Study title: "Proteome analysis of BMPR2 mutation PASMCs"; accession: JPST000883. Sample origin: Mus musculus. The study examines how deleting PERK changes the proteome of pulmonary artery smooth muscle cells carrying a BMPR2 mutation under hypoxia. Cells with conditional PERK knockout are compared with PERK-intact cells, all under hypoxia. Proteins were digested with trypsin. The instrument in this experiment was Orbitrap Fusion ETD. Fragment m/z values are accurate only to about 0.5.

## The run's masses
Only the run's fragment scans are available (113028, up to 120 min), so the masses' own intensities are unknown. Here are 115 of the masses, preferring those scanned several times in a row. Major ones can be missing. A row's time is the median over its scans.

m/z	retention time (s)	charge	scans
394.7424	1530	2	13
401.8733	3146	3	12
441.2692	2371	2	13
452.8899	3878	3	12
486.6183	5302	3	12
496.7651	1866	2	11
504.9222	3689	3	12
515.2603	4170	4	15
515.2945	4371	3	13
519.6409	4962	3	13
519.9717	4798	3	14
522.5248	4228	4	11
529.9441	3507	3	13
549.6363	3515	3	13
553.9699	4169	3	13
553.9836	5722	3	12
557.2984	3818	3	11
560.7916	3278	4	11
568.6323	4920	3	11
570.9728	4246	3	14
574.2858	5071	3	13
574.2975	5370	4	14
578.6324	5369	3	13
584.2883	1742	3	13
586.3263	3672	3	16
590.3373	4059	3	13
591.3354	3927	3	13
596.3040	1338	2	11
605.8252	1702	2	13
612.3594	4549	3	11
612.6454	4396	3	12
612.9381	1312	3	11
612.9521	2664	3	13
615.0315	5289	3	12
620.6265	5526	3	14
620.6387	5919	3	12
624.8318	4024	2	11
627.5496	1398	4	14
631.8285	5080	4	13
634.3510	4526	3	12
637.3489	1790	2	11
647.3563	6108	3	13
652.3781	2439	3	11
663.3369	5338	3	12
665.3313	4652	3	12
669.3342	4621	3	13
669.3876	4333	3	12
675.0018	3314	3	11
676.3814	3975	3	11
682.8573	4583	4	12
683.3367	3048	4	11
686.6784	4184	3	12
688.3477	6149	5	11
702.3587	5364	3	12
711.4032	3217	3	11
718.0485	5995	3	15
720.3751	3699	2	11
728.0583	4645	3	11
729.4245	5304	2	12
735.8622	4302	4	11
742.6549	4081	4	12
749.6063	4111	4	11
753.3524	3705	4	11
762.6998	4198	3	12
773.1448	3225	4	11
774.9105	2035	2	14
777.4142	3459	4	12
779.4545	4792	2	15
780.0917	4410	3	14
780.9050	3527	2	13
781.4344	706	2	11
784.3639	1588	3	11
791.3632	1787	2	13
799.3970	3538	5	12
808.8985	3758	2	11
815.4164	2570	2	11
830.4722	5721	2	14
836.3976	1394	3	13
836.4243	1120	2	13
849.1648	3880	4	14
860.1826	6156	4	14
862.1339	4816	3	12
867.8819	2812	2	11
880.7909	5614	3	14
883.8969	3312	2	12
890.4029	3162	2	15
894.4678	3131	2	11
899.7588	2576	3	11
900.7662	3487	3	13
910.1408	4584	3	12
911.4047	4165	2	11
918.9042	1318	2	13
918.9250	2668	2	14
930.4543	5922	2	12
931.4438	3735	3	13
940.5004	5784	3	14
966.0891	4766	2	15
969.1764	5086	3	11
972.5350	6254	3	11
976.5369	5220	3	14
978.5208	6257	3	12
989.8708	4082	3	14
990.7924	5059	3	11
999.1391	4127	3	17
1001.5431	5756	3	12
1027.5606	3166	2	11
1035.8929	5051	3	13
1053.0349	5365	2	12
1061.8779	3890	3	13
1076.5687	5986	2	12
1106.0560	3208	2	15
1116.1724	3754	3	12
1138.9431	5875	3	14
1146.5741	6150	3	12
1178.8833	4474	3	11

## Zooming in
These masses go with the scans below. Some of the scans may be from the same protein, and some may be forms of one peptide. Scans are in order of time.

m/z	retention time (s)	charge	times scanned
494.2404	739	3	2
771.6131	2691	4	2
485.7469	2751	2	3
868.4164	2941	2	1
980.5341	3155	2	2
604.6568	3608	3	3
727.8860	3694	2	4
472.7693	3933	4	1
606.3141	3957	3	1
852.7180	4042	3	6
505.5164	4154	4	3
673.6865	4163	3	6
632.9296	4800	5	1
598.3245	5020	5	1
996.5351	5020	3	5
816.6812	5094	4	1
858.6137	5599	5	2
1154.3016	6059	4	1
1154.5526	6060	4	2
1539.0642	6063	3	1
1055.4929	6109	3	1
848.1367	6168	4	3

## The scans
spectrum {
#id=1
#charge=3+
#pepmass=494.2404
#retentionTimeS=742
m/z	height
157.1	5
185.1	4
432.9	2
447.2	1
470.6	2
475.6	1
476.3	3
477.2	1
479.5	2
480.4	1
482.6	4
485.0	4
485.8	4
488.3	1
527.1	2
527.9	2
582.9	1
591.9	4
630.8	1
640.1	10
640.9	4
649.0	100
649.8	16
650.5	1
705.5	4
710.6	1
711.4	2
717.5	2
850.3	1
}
Interpretation: AINEAYKEDYHK
ID confidence: probable
From: Annexin A6 (Anxa6, P14824)
Fragment annotation:
- 591.9: y9++
- 649.0: y10++
- 705.5: y11++
- 185.1: b2
- 640.1: y10-H2O++
- 157.1: a2

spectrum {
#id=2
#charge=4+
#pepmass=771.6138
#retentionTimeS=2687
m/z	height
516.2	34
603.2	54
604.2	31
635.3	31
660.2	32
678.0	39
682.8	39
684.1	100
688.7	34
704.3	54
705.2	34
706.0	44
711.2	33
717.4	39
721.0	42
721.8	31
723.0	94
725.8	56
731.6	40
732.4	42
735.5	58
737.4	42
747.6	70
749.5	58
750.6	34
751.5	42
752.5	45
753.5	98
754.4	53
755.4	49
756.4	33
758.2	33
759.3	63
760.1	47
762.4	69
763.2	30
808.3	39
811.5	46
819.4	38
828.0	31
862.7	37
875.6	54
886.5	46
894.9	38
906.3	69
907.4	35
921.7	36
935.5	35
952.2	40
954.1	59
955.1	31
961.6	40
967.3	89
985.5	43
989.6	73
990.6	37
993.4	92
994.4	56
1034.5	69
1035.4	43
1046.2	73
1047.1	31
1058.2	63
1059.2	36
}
Interpretation: AINEAYKEDYHKSLEDALSSDTSGHFR
ID confidence: secure
From: Annexin A6 (Anxa6, P14824)
Fragment annotation:
- 516.2: y4
- 603.2: y5
- 704.3: y6
- 819.4: y7
- 906.3: y8
- 993.4: y9
- 711.2: y13++
- 811.5: y15++
- 875.6: y16++
- 1034.5: b9
- 954.1: b16++
- 989.6: b17++
- 1046.2: b18++
- 907.4: y8 M+1
- 994.4: y9 M+1
- 1035.4: b9 M+1

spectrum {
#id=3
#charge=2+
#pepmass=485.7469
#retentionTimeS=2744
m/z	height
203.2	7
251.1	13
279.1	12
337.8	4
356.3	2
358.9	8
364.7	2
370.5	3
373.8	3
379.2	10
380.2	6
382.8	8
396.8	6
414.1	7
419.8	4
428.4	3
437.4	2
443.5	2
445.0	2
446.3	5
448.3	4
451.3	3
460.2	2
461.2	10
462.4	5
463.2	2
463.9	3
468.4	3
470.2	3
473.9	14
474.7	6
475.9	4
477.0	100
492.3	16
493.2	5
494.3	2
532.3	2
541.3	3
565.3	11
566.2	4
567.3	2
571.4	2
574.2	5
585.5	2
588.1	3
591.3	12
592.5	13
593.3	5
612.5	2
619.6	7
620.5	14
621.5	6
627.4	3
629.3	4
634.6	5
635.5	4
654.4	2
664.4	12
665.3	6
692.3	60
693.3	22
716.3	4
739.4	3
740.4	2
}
Interpretation: FMTVLCTR
ID confidence: probable
From: Annexin A6 (Anxa6, P14824)
Fragment annotation:
- 379.2: y3
- 492.3: y4
- 591.3: y5
- 692.3: y6
- 279.1: b2
- 461.2: b4-H2O
- 251.1: a2
- 477.0: prec-H2O++
- 493.2: y4 M+1
- 693.3: y6 M+1

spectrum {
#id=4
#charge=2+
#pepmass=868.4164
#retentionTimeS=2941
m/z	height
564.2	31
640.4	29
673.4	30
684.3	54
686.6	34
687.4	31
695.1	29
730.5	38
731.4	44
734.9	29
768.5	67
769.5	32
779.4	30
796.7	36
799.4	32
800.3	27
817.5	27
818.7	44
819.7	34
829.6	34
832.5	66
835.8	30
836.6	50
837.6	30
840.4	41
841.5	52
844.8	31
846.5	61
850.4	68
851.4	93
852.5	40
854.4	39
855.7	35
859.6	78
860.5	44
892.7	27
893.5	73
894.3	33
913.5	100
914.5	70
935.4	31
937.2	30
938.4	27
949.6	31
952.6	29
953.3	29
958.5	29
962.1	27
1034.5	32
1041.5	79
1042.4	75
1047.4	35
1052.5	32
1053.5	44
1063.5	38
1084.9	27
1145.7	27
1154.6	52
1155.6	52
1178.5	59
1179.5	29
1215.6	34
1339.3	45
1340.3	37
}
Interpretation: SLYSMIKNDTSGEYK
ID confidence: secure
From: Annexin A6 (Anxa6, P14824)
Fragment annotation:
- 684.3: y6
- 799.4: y7
- 913.5: y8
- 1041.5: y9
- 1154.6: y10
- 768.5: y13++
- 695.1: b6
- 1052.5: b9
- 564.2: b5-H2O
- 859.6: prec-H2O++
- 914.5: y8 M+1

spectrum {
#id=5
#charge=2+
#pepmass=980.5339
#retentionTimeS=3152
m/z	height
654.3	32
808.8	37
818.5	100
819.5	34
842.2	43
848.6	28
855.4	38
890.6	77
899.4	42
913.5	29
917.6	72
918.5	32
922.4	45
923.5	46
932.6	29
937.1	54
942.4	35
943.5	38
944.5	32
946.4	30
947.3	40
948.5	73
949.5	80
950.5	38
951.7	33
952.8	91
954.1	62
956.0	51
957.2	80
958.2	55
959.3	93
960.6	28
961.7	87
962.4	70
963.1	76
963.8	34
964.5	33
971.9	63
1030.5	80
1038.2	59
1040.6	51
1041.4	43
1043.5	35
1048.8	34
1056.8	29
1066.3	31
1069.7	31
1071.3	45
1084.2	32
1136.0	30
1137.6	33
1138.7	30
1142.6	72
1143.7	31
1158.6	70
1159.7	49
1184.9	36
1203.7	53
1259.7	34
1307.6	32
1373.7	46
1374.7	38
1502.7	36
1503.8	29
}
Interpretation: NTEIENTKLVSEIQTLK
ID confidence: secure
From: Tax1-binding protein 1 homolog (Tax1bp1, Q3UKC1)
Fragment annotation:
- 818.5: y7
- 917.6: y8
- 1030.5: y9
- 1158.6: y10
- 1259.7: y11
- 1373.7: y12
- 1502.7: y13
- 923.5: y16++
- 1043.5: b9
- 1142.6: b10
- 913.5: b8-NH3
- 971.9: prec-H2O++
- 819.5: y7 M+1
- 918.5: y8 M+1
- 1143.7: b10 M+1
- 1159.7: y10 M+1
- 1374.7: y12 M+1
- 1503.8: y13 M+1

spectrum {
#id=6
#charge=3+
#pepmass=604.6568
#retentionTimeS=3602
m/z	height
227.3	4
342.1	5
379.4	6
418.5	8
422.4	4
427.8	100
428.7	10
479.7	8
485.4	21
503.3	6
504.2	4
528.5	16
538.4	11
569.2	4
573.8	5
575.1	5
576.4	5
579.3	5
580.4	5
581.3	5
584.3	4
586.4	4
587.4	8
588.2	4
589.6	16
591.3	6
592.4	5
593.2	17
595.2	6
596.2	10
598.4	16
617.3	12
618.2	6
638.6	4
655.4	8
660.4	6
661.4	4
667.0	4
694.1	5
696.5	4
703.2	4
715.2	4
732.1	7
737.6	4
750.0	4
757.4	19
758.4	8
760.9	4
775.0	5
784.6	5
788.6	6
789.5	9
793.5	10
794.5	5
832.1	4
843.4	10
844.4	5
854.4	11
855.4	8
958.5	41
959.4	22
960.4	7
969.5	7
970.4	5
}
Interpretation: LLIYNPEDPPGSEVLR
ID confidence: probable
From: Serum paraoxonase/lactonase 3 (Pon3, Q62087)
Fragment annotation:
- 660.4: y6
- 757.4: y7
- 854.4: y8
- 427.8: y8++
- 969.5: y9
- 485.4: y9++
- 598.4: y11++
- 655.4: y12++
- 793.5: y14++
- 503.3: b4
- 617.3: b5
- 843.4: b7
- 958.5: b8
- 479.7: b8++
- 528.5: b9++
- 618.2: b5 M+1
- 758.4: y7 M+1
- 844.4: b7 M+1
- 855.4: y8 M+1
- 959.4: b8 M+1
- 970.4: y9 M+1

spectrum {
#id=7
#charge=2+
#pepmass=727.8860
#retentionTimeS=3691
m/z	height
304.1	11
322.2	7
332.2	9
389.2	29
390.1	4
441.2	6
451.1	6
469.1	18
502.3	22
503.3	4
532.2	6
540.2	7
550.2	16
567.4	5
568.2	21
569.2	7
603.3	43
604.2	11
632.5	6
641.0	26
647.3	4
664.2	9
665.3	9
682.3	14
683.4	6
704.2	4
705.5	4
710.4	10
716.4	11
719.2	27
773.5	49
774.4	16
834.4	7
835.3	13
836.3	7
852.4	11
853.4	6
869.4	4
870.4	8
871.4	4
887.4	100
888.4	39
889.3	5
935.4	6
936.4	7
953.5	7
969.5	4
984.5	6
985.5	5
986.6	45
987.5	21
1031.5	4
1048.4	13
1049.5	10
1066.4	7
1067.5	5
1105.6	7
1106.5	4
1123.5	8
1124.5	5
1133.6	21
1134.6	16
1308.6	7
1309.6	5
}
Interpretation: SSFFVNGLTLGGQK
ID confidence: secure
From: Profilin-1 (Pfn1, P62962)
Fragment annotation:
- 332.2: y3
- 389.2: y4
- 502.3: y5
- 603.3: y6
- 716.4: y7
- 773.5: y8
- 887.4: y9
- 986.6: y10
- 1133.6: y11
- 567.4: y11++
- 641.0: y12++
- 322.2: b3
- 469.1: b4
- 568.2: b5
- 682.3: b6
- 852.4: b8
- 953.5: b9
- 1066.4: b10
- 1123.5: b11
- 1308.6: b13
- 869.4: y9-H2O
- 870.4: y9-NH3
- 969.5: y10-NH3
- 304.1: b3-H2O
- 451.1: b4-H2O
- 550.2: b5-H2O
- 664.2: b6-H2O
- 665.3: b6-NH3
- 834.4: b8-H2O
- 835.3: b8-NH3
- 935.4: b9-H2O
- 936.4: b9-NH3
- 1105.6: b11-H2O
- 441.2: a4
- 540.2: a5
- 719.2: prec-H2O++
- 390.1: y4 M+1
- 503.3: y5 M+1
- 569.2: b5 M+1
- 604.2: y6 M+1
- 683.4: b6 M+1
- 774.4: y8 M+1
- 836.3: b8-NH3 M+1
- 853.4: b8 M+1
- 871.4: y9-NH3 M+1
- 888.4: y9 M+1
- 987.5: y10 M+1
- 1067.5: b10 M+1
- 1124.5: b11 M+1
- 1134.6: y11 M+1
- 1309.6: b13 M+1

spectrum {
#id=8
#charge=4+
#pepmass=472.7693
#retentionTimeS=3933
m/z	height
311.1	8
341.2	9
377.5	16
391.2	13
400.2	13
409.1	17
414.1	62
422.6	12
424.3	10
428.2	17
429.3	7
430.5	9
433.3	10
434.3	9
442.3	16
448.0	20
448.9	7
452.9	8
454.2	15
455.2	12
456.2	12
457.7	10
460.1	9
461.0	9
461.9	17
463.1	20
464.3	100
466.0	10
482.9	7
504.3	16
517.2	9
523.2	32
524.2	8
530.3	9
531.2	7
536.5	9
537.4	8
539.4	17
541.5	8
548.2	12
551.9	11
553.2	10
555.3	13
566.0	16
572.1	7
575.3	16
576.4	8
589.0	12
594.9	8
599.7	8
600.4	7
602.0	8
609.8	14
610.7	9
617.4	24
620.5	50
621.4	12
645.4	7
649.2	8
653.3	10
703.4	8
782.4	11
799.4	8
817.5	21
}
Interpretation: TFVSITPAEVGVLVGKDR
ID confidence: probable
From: Profilin-1 (Pfn1, P62962)
Fragment annotation:
- 536.5: y10++
- 572.1: y11++
- 620.5: y12++
- 414.1: y12+++
- 548.2: b5
- 817.5: b8
- 523.2: b10++
- 551.9: b11++
- 530.3: b5-H2O

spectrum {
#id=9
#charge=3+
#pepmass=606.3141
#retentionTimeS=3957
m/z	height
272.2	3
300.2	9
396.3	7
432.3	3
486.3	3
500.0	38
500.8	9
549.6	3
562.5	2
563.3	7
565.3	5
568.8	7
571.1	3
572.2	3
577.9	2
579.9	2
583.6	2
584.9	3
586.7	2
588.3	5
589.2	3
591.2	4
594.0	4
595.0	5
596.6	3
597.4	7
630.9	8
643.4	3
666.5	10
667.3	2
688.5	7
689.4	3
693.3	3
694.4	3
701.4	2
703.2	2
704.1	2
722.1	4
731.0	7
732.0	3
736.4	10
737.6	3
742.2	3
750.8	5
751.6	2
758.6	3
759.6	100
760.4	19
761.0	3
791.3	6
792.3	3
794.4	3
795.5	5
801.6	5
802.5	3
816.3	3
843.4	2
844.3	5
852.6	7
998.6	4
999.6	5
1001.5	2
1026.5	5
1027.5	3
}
Interpretation: LWGEAMKPLPMMSGLR
ID confidence: secure
From: Potassium voltage-gated channel subfamily E member 4 (Kcne4, Q9WTW3)
Fragment annotation:
- 432.3: y4
- 563.3: y5
- 694.4: y6
- 791.3: y7
- 1001.5: y9
- 565.3: y10++
- 630.9: y11++
- 666.5: y12++
- 731.0: y13++
- 759.6: y14++
- 300.2: b2
- 486.3: b4
- 816.3: b7
- 1026.5: b9
- 693.3: b12++
- 272.2: a2
- 792.3: y7 M+1
- 1027.5: b9 M+1

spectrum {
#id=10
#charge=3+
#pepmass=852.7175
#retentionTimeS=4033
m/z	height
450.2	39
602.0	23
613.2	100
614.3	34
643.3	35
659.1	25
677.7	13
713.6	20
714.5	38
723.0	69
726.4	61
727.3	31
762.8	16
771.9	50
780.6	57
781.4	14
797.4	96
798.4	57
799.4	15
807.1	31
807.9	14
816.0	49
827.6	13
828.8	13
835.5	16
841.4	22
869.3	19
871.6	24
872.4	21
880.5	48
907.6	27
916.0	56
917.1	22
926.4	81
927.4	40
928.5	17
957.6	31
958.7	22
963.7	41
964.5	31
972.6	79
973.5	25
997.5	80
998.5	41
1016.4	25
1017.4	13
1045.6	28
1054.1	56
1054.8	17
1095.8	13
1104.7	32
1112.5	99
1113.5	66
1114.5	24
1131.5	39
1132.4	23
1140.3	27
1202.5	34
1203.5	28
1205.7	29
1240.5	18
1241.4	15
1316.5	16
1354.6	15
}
Interpretation: GSVHDFPEFDANQDAEALYTAMK
ID confidence: secure
From: Annexin A6 (Anxa6, P14824)
Fragment annotation:
- 450.2: y4
- 613.2: y5
- 726.4: y6
- 797.4: y7
- 926.4: y8
- 997.5: y9
- 1112.5: y10
- 1240.5: y11
- 1354.6: y12
- 677.7: y12++
- 957.6: y17++
- 643.3: b6
- 869.3: b8
- 1016.4: b9
- 1131.5: b10
- 1202.5: b11
- 602.0: b11++
- 1316.5: b12
- 659.1: b12++
- 723.0: b13++
- 780.6: b14++
- 816.0: b15++
- 880.5: b16++
- 916.0: b17++
- 972.6: b18++
- 1054.1: b19++
- 1104.7: b20++
- 1140.3: b21++
- 1205.7: b22++
- 835.5: y15-H2O++
- 871.6: b16-H2O++
- 614.3: y5 M+1
- 727.3: y6 M+1
- 798.4: y7 M+1
- 927.4: y8 M+1
- 998.5: y9 M+1
- 1017.4: b9 M+1
- 1113.5: y10 M+1
- 1132.4: b10 M+1
- 1203.5: b11 M+1
- 1241.4: y11 M+1

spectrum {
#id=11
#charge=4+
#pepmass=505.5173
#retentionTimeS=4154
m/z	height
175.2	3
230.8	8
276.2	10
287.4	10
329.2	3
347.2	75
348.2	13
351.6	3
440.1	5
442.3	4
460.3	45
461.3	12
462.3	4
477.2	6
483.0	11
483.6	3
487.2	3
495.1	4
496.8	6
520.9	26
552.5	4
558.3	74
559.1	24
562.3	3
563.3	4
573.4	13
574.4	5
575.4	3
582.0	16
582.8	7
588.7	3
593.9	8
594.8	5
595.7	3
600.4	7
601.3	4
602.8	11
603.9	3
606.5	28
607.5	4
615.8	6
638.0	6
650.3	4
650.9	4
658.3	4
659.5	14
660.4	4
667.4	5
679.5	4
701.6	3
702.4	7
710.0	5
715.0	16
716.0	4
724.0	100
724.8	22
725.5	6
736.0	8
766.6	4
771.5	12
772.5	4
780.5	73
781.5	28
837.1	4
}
Interpretation: AMEGAGTDEKTLIEILATR
ID confidence: secure
From: Annexin A6 (Anxa6, P14824)
Fragment annotation:
- 276.2: y2
- 347.2: y3
- 460.3: y4
- 573.4: y5
- 287.4: y5++
- 702.4: y6
- 520.9: y14+++
- 606.5: y17+++
- 602.8: b12++
- 659.5: b13++
- 724.0: b14++
- 837.1: b16++
- 329.2: y3-H2O
- 715.0: b14-H2O++
- 771.5: b15-H2O++ or y14-H2O++
- 780.5: y14++ or b15++
- 461.3: y4 M+1
- 574.4: y5 M+1

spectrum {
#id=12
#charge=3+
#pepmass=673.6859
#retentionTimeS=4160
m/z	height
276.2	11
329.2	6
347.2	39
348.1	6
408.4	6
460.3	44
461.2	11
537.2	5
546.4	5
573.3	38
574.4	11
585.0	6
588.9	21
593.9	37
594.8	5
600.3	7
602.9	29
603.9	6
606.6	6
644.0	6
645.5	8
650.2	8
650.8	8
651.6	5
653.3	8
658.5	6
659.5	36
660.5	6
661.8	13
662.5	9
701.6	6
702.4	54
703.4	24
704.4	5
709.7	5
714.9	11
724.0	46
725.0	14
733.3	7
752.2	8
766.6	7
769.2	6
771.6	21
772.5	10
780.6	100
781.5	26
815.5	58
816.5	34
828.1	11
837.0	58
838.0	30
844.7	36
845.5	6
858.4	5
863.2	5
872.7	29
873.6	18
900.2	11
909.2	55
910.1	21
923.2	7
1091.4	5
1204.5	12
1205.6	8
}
Same neutral mass as scan 11, in a different charge state and at about the same time. Recurring here: scan 11's b13++, b14++, b16++, y2, y3, y4, y5 and y6.
Interpretation: AMEGAGTDEKTLIEILATR
ID confidence: secure
From: Annexin A6 (Anxa6, P14824)
Fragment annotation:
- 276.2: y2
- 347.2: y3
- 460.3: y4
- 573.3: y5
- 702.4: y6
- 815.5: y7
- 408.4: y7++
- 644.0: y11++
- 701.6: y12++
- 752.2: y13++
- 844.7: y16++
- 909.2: y17++
- 733.3: b8
- 1091.4: b11
- 546.4: b11++
- 1204.5: b12
- 602.9: b12++
- 659.5: b13++
- 724.0: b14++
- 837.0: b16++
- 872.7: b17++
- 923.2: b18++
- 329.2: y3-H2O
- 900.2: y17-H2O++
- 537.2: b11-H2O++
- 593.9: b12-H2O++
- 714.9: b14-H2O++
- 828.1: b16-H2O++
- 650.2: y18+++ or b13-H2O++
- 771.6: b15-H2O++ or y14-H2O++
- 780.6: y14++ or b15++
- 461.2: y4 M+1
- 574.4: y5 M+1
- 703.4: y6 M+1
- 816.5: y7 M+1
- 1205.6: b12 M+1

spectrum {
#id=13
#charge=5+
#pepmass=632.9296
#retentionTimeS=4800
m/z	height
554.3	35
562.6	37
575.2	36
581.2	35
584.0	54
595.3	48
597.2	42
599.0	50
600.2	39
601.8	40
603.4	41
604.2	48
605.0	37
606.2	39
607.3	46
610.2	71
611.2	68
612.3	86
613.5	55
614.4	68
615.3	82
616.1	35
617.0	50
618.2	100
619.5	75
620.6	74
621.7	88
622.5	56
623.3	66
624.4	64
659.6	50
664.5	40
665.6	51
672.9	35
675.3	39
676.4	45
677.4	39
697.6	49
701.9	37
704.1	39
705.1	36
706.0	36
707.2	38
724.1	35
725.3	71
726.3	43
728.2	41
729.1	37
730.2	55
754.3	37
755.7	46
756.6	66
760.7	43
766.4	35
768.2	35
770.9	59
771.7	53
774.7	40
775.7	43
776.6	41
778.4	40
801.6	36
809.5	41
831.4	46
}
Interpretation: VIQLGTLVDNLTVDPATGDILAGC(+57.02)HPNPMK selected as M+1
ID confidence: outside chance
From: Serum paraoxonase/lactonase 3 (Pon3, Q62087), if the peptide is right
Fragment annotation: -

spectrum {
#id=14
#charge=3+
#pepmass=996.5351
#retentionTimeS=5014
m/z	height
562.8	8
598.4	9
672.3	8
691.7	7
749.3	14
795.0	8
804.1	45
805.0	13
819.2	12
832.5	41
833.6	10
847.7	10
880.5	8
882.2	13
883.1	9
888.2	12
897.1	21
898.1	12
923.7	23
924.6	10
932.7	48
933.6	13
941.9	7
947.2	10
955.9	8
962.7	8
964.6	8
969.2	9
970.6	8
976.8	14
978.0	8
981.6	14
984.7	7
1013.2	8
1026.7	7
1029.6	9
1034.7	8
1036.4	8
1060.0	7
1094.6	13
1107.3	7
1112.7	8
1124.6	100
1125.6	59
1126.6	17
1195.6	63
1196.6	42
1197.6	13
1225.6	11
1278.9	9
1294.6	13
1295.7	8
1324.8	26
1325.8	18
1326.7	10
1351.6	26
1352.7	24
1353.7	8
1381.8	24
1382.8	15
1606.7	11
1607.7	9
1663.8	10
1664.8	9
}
Interpretation: LPFKPTTPVIMVGPGTGVAPFMGFIQER
ID confidence: probable
From: NADPH--cytochrome P450 reductase (Por, P37040)
Fragment annotation:
- 749.3: y6
- 880.5: y7
- 1124.6: y9
- 562.8: y9++
- 1195.6: y10
- 598.4: y10++
- 1294.6: y11
- 1351.6: y12
- 1606.7: y15
- 804.1: y15++
- 1663.8: y16
- 832.5: y16++
- 882.2: y17++
- 981.6: b9
- 1094.6: b10
- 1225.6: b11
- 1324.8: b12
- 1381.8: b13
- 691.7: b13++
- 819.2: b16++
- 847.7: b17++
- 897.1: b18++
- 932.7: b19++
- 1278.9: b25++
- 795.0: y15-H2O++
- 964.6: b9-NH3
- 888.2: b18-H2O++
- 923.7: b19-H2O++
- 1125.6: y9 M+1
- 1196.6: y10 M+1
- 1295.7: y11 M+1
- 1325.8: b12 M+1
- 1352.7: y12 M+1
- 1382.8: b13 M+1
- 1607.7: y15 M+1
- 1664.8: y16 M+1

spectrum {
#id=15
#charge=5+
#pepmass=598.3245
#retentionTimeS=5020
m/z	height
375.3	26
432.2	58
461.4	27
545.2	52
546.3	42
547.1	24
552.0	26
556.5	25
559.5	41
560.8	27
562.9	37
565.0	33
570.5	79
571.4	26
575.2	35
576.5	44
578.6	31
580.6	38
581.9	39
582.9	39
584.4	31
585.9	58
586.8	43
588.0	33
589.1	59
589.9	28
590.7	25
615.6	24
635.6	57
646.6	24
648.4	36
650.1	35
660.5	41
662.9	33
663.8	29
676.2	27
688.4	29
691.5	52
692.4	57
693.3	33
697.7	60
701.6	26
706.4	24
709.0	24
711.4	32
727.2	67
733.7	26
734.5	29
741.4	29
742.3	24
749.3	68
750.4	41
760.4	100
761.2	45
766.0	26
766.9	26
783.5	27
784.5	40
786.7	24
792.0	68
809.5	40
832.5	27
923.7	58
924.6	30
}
The same neutral mass as scan 14, at another charge and at about the same time. Recurring here: scan 14's b13++, y6 and y16++.
Interpretation: LPFKPTTPVIMVGPGTGVAPFMGFIQER
ID confidence: probable
From: NADPH--cytochrome P450 reductase (Por, P37040)
Fragment annotation:
- 432.2: y3
- 545.2: y4
- 692.4: y5
- 749.3: y6
- 375.3: y6++
- 832.5: y16++
- 662.9: b12++
- 691.5: b13++
- 693.3: y5 M+1
- 750.4: y6 M+1

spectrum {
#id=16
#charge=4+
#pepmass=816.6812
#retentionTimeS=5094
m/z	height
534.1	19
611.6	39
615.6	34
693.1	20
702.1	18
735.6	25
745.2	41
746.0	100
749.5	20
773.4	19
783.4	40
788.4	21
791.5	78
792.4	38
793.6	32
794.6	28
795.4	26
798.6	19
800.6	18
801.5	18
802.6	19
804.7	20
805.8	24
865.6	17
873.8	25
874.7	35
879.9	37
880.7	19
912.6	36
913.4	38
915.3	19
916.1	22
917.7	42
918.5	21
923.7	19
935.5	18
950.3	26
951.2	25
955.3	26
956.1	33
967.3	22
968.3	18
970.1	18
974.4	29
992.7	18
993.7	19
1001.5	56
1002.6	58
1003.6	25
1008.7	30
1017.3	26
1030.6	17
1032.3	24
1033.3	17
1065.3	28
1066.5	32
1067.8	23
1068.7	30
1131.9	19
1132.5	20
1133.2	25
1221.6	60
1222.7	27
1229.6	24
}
Interpretation: SSLLLLYKDEERLWGEAMKPLPMMSGLR
ID confidence: probable
From: Potassium voltage-gated channel subfamily E member 4 (Kcne4, Q9WTW3)
Fragment annotation:
- 791.5: y7
- 1001.5: y9
- 879.9: y22+++
- 917.7: y23+++
- 967.3: b16++
- 1002.6: b17++
- 993.7: b17-H2O++
- 792.4: y7 M+1

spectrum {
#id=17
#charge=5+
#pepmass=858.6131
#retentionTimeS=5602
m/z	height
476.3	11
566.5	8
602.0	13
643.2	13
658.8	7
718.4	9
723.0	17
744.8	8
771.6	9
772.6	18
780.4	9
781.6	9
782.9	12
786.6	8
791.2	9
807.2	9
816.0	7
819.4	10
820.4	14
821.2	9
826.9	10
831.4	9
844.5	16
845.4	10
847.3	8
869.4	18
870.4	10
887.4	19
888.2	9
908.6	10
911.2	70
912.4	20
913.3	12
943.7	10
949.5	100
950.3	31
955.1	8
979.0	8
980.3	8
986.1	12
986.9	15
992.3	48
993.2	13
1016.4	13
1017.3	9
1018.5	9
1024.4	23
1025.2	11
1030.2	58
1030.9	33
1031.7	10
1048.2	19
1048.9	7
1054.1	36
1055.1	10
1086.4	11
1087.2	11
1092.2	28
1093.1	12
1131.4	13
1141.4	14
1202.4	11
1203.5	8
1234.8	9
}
Against scan 10, this peptide measures about 1732.90 Da heavier. Recurring here: scan 10's b9, b10, b11, b11++, b12++, b14++, b15++ and b19++.
Interpretation: GSVHDFPEFDANQDAEALYTAMKGFGSDKESILELITSR
ID confidence: probable
From: Annexin A6 (Anxa6, P14824)
Fragment annotation:
- 476.3: y4
- 718.4: y6
- 831.4: y7
- 1031.7: y9
- 911.2: y25+++
- 949.5: y26+++
- 992.3: y27+++
- 1030.2: y28+++
- 643.2: b6
- 869.4: b8
- 1016.4: b9
- 1131.4: b10
- 566.5: b10++
- 1202.4: b11
- 602.0: b11++
- 658.8: b12++
- 780.4: b14++
- 816.0: b15++
- 1054.1: b19++
- 1092.2: y20++ or y30+++
- 870.4: b8 M+1
- 1017.3: b9 M+1
- 1203.5: b11 M+1

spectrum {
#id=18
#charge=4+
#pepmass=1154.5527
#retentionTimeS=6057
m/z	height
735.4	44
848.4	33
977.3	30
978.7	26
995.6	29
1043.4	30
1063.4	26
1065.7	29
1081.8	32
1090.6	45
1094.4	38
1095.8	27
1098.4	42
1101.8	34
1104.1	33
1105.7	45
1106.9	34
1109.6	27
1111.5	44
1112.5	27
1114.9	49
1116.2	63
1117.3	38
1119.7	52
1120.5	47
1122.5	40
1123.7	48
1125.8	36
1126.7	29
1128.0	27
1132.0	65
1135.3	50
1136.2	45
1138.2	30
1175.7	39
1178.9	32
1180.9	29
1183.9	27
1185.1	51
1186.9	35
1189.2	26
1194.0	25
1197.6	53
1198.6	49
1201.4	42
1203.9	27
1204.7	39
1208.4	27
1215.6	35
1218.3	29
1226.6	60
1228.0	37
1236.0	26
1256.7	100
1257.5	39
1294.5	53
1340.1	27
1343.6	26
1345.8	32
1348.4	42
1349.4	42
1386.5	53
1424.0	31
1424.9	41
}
Interpretation: ENDDVVSEDLVQQDVQDLYEAGELKWGTDEAQFIYILGNR selected as M+1
ID confidence: probable
From: Annexin A6 (Anxa6, P14824)
Fragment annotation:
- 735.4: y6
- 848.4: y7
- 995.6: y8
- 1123.7: y9
- 977.3: y25+++
- 1215.6: b11
- 1194.0: b21-H2O++
- 1343.6: b12 or y23++

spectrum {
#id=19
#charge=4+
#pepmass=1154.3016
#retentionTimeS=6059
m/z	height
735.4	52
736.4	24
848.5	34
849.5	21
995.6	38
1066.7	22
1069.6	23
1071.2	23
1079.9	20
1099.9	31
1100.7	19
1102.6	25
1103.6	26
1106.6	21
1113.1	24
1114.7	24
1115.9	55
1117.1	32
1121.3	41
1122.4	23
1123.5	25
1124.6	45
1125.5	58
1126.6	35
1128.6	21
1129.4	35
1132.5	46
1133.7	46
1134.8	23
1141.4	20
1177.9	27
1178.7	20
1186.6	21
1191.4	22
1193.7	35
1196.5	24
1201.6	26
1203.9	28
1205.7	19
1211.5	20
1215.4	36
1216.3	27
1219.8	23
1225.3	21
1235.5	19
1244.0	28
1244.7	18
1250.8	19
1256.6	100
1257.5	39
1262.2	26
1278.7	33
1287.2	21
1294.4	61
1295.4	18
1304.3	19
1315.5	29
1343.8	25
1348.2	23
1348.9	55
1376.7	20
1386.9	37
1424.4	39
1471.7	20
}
Interpretation: ENDDVVSEDLVQQDVQDLYEAGELKWGTDEAQFIYILGNR
ID confidence: probable
From: Annexin A6 (Anxa6, P14824)
Fragment annotation:
- 735.4: y6
- 848.5: y7
- 995.6: y8
- 1123.5: y9
- 1141.4: y20++
- 1205.7: y21++
- 1348.2: y35+++
- 1215.4: b11
- 1471.7: b13
- 1106.6: y9-NH3
- 1287.2: y22++ or b23-H2O++
- 736.4: y6 M+1
- 849.5: y7 M+1
- 1216.3: b11 M+1

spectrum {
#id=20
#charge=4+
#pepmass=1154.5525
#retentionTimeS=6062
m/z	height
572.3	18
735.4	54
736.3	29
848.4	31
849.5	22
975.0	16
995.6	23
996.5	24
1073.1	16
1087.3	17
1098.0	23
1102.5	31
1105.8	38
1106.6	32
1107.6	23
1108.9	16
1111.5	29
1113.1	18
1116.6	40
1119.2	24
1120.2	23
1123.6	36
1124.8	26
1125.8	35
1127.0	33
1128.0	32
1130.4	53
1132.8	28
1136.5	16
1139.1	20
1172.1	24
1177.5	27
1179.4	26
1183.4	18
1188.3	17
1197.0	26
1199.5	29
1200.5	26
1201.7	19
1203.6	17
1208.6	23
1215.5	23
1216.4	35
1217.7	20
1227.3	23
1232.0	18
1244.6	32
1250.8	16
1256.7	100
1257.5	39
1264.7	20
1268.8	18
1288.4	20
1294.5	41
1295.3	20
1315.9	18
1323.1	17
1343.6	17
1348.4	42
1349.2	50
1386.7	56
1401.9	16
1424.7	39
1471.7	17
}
Interpretation: ENDDVVSEDLVQQDVQDLYEAGELKWGTDEAQFIYILGNR selected as M+1
ID confidence: probable
From: Annexin A6 (Anxa6, P14824)
Fragment annotation:
- 572.3: y5
- 735.4: y6
- 848.4: y7
- 995.6: y8
- 1123.6: y9
- 1116.6: b10
- 1215.5: b11
- 1471.7: b13
- 1232.0: b22++
- 1105.8: y19++ or y9-H2O
- 1343.6: b12 or y23++
- 736.3: y6 M+1
- 849.5: y7 M+1

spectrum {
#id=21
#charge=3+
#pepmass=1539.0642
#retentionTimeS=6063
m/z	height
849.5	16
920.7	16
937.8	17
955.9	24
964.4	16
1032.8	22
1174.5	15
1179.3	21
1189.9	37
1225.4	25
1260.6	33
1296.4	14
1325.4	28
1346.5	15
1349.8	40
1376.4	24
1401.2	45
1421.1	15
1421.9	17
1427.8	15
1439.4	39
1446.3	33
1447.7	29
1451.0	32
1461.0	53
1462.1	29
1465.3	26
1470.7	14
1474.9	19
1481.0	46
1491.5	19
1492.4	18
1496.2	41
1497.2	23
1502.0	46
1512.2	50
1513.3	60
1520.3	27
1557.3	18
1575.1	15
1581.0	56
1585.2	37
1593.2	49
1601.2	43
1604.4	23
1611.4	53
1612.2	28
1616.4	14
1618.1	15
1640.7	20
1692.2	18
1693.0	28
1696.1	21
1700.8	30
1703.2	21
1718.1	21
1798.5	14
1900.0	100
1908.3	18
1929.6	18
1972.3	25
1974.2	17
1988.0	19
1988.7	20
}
Interpretation: no reliable match

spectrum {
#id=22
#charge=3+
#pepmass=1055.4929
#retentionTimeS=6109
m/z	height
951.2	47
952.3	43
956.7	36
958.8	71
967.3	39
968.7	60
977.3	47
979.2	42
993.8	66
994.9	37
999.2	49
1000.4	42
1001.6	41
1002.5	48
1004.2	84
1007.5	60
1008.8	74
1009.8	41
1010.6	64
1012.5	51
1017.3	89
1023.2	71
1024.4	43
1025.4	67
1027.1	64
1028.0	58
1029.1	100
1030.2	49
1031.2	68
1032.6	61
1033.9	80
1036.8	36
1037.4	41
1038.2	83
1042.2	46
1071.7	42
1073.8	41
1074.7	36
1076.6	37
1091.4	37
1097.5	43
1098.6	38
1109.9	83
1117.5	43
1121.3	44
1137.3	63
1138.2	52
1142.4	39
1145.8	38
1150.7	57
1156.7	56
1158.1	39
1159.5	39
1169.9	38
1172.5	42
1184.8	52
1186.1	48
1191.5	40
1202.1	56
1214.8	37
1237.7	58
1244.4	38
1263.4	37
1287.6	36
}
Interpretation: not identified

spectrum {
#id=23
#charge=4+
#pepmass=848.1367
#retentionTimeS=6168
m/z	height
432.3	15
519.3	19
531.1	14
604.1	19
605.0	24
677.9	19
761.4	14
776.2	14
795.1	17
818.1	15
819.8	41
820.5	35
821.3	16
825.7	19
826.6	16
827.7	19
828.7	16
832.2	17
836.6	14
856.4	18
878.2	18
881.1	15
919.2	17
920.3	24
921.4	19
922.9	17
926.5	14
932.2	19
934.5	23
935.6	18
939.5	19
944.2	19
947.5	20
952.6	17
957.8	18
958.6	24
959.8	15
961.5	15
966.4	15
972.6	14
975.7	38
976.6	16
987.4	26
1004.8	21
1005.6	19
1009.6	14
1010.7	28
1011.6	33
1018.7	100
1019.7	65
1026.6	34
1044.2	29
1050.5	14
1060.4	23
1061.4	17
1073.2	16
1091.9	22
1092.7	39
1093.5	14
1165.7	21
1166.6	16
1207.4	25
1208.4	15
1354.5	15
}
Interpretation: LC(+57.02)GGDDDAAGQFFPEAAQVAYQMWELSAVSR
ID confidence: probable
From: Annexin A6 (Anxa6, P14824)
Fragment annotation:
- 432.3: y4
- 519.3: y5
- 761.4: y7
- 947.5: y8
- 1018.7: y18++
- 1165.7: y20++
- 932.2: b10
- 1060.4: b11
- 1207.4: b12
- 1354.5: b13
- 975.7: b19++
- 1092.7: b21++
- 1061.4: b11 M+1
- 1208.4: b12 M+1

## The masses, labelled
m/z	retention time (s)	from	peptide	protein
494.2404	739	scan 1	AINEAYKEDYHK	Anxa6
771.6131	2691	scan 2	AINEAYKEDYHKSLEDALSSDTSGHFR	Anxa6
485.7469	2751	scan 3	FMTVLCTR	Anxa6
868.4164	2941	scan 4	SLYSMIKNDTSGEYK	Anxa6
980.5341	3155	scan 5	NTEIENTKLVSEIQTLK	Tax1bp1
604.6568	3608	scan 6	LLIYNPEDPPGSEVLR	Pon3
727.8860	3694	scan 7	SSFFVNGLTLGGQK	Pfn1
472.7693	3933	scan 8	TFVSITPAEVGVLVGKDR	Pfn1
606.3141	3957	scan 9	LWGEAMKPLPMMSGLR	Kcne4
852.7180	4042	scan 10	GSVHDFPEFDANQDAEALYTAMK	Anxa6
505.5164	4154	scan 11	AMEGAGTDEKTLIEILATR	Anxa6
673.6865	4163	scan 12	AMEGAGTDEKTLIEILATR	Anxa6
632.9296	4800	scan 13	VIQLGTLVDNLTVDPATGDILAGC(+57.02)HPNPMK selected as M+1 (only a guess)	Pon3, if the peptide is right
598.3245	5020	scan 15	LPFKPTTPVIMVGPGTGVAPFMGFIQER	Por
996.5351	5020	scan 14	LPFKPTTPVIMVGPGTGVAPFMGFIQER	Por
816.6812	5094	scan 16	SSLLLLYKDEERLWGEAMKPLPMMSGLR	Kcne4
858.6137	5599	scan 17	GSVHDFPEFDANQDAEALYTAMKGFGSDKESILELITSR	Anxa6
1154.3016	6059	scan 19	ENDDVVSEDLVQQDVQDLYEAGELKWGTDEAQFIYILGNR	Anxa6
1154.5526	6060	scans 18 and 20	ENDDVVSEDLVQQDVQDLYEAGELKWGTDEAQFIYILGNR selected as M+1	Anxa6
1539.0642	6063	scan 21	no label	-
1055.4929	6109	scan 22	no label	-
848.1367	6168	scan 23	LC(+57.02)GGDDDAAGQFFPEAAQVAYQMWELSAVSR	Anxa6

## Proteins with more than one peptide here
- Scans 1, 2, 3, 4, 10, 11, 12, 17, 18, 19, 20 and 23: 9 peptides of Annexin A6 (Anxa6, P14824). These scans cover residues 12-50, 167-206, 300-314, 320-350, 447-465, 472-498 and 547-554 of its 673 residues.
- Scans 7 and 8: 2 peptides of Profilin-1 (Pfn1, P62962). These scans cover residues 39-70 of its 140 residues.
- Scans 9 and 16: 2 peptides of Potassium voltage-gated channel subfamily E member 4 (Kcne4, Q9WTW3). These scans cover residues 67-94 of its 170 residues.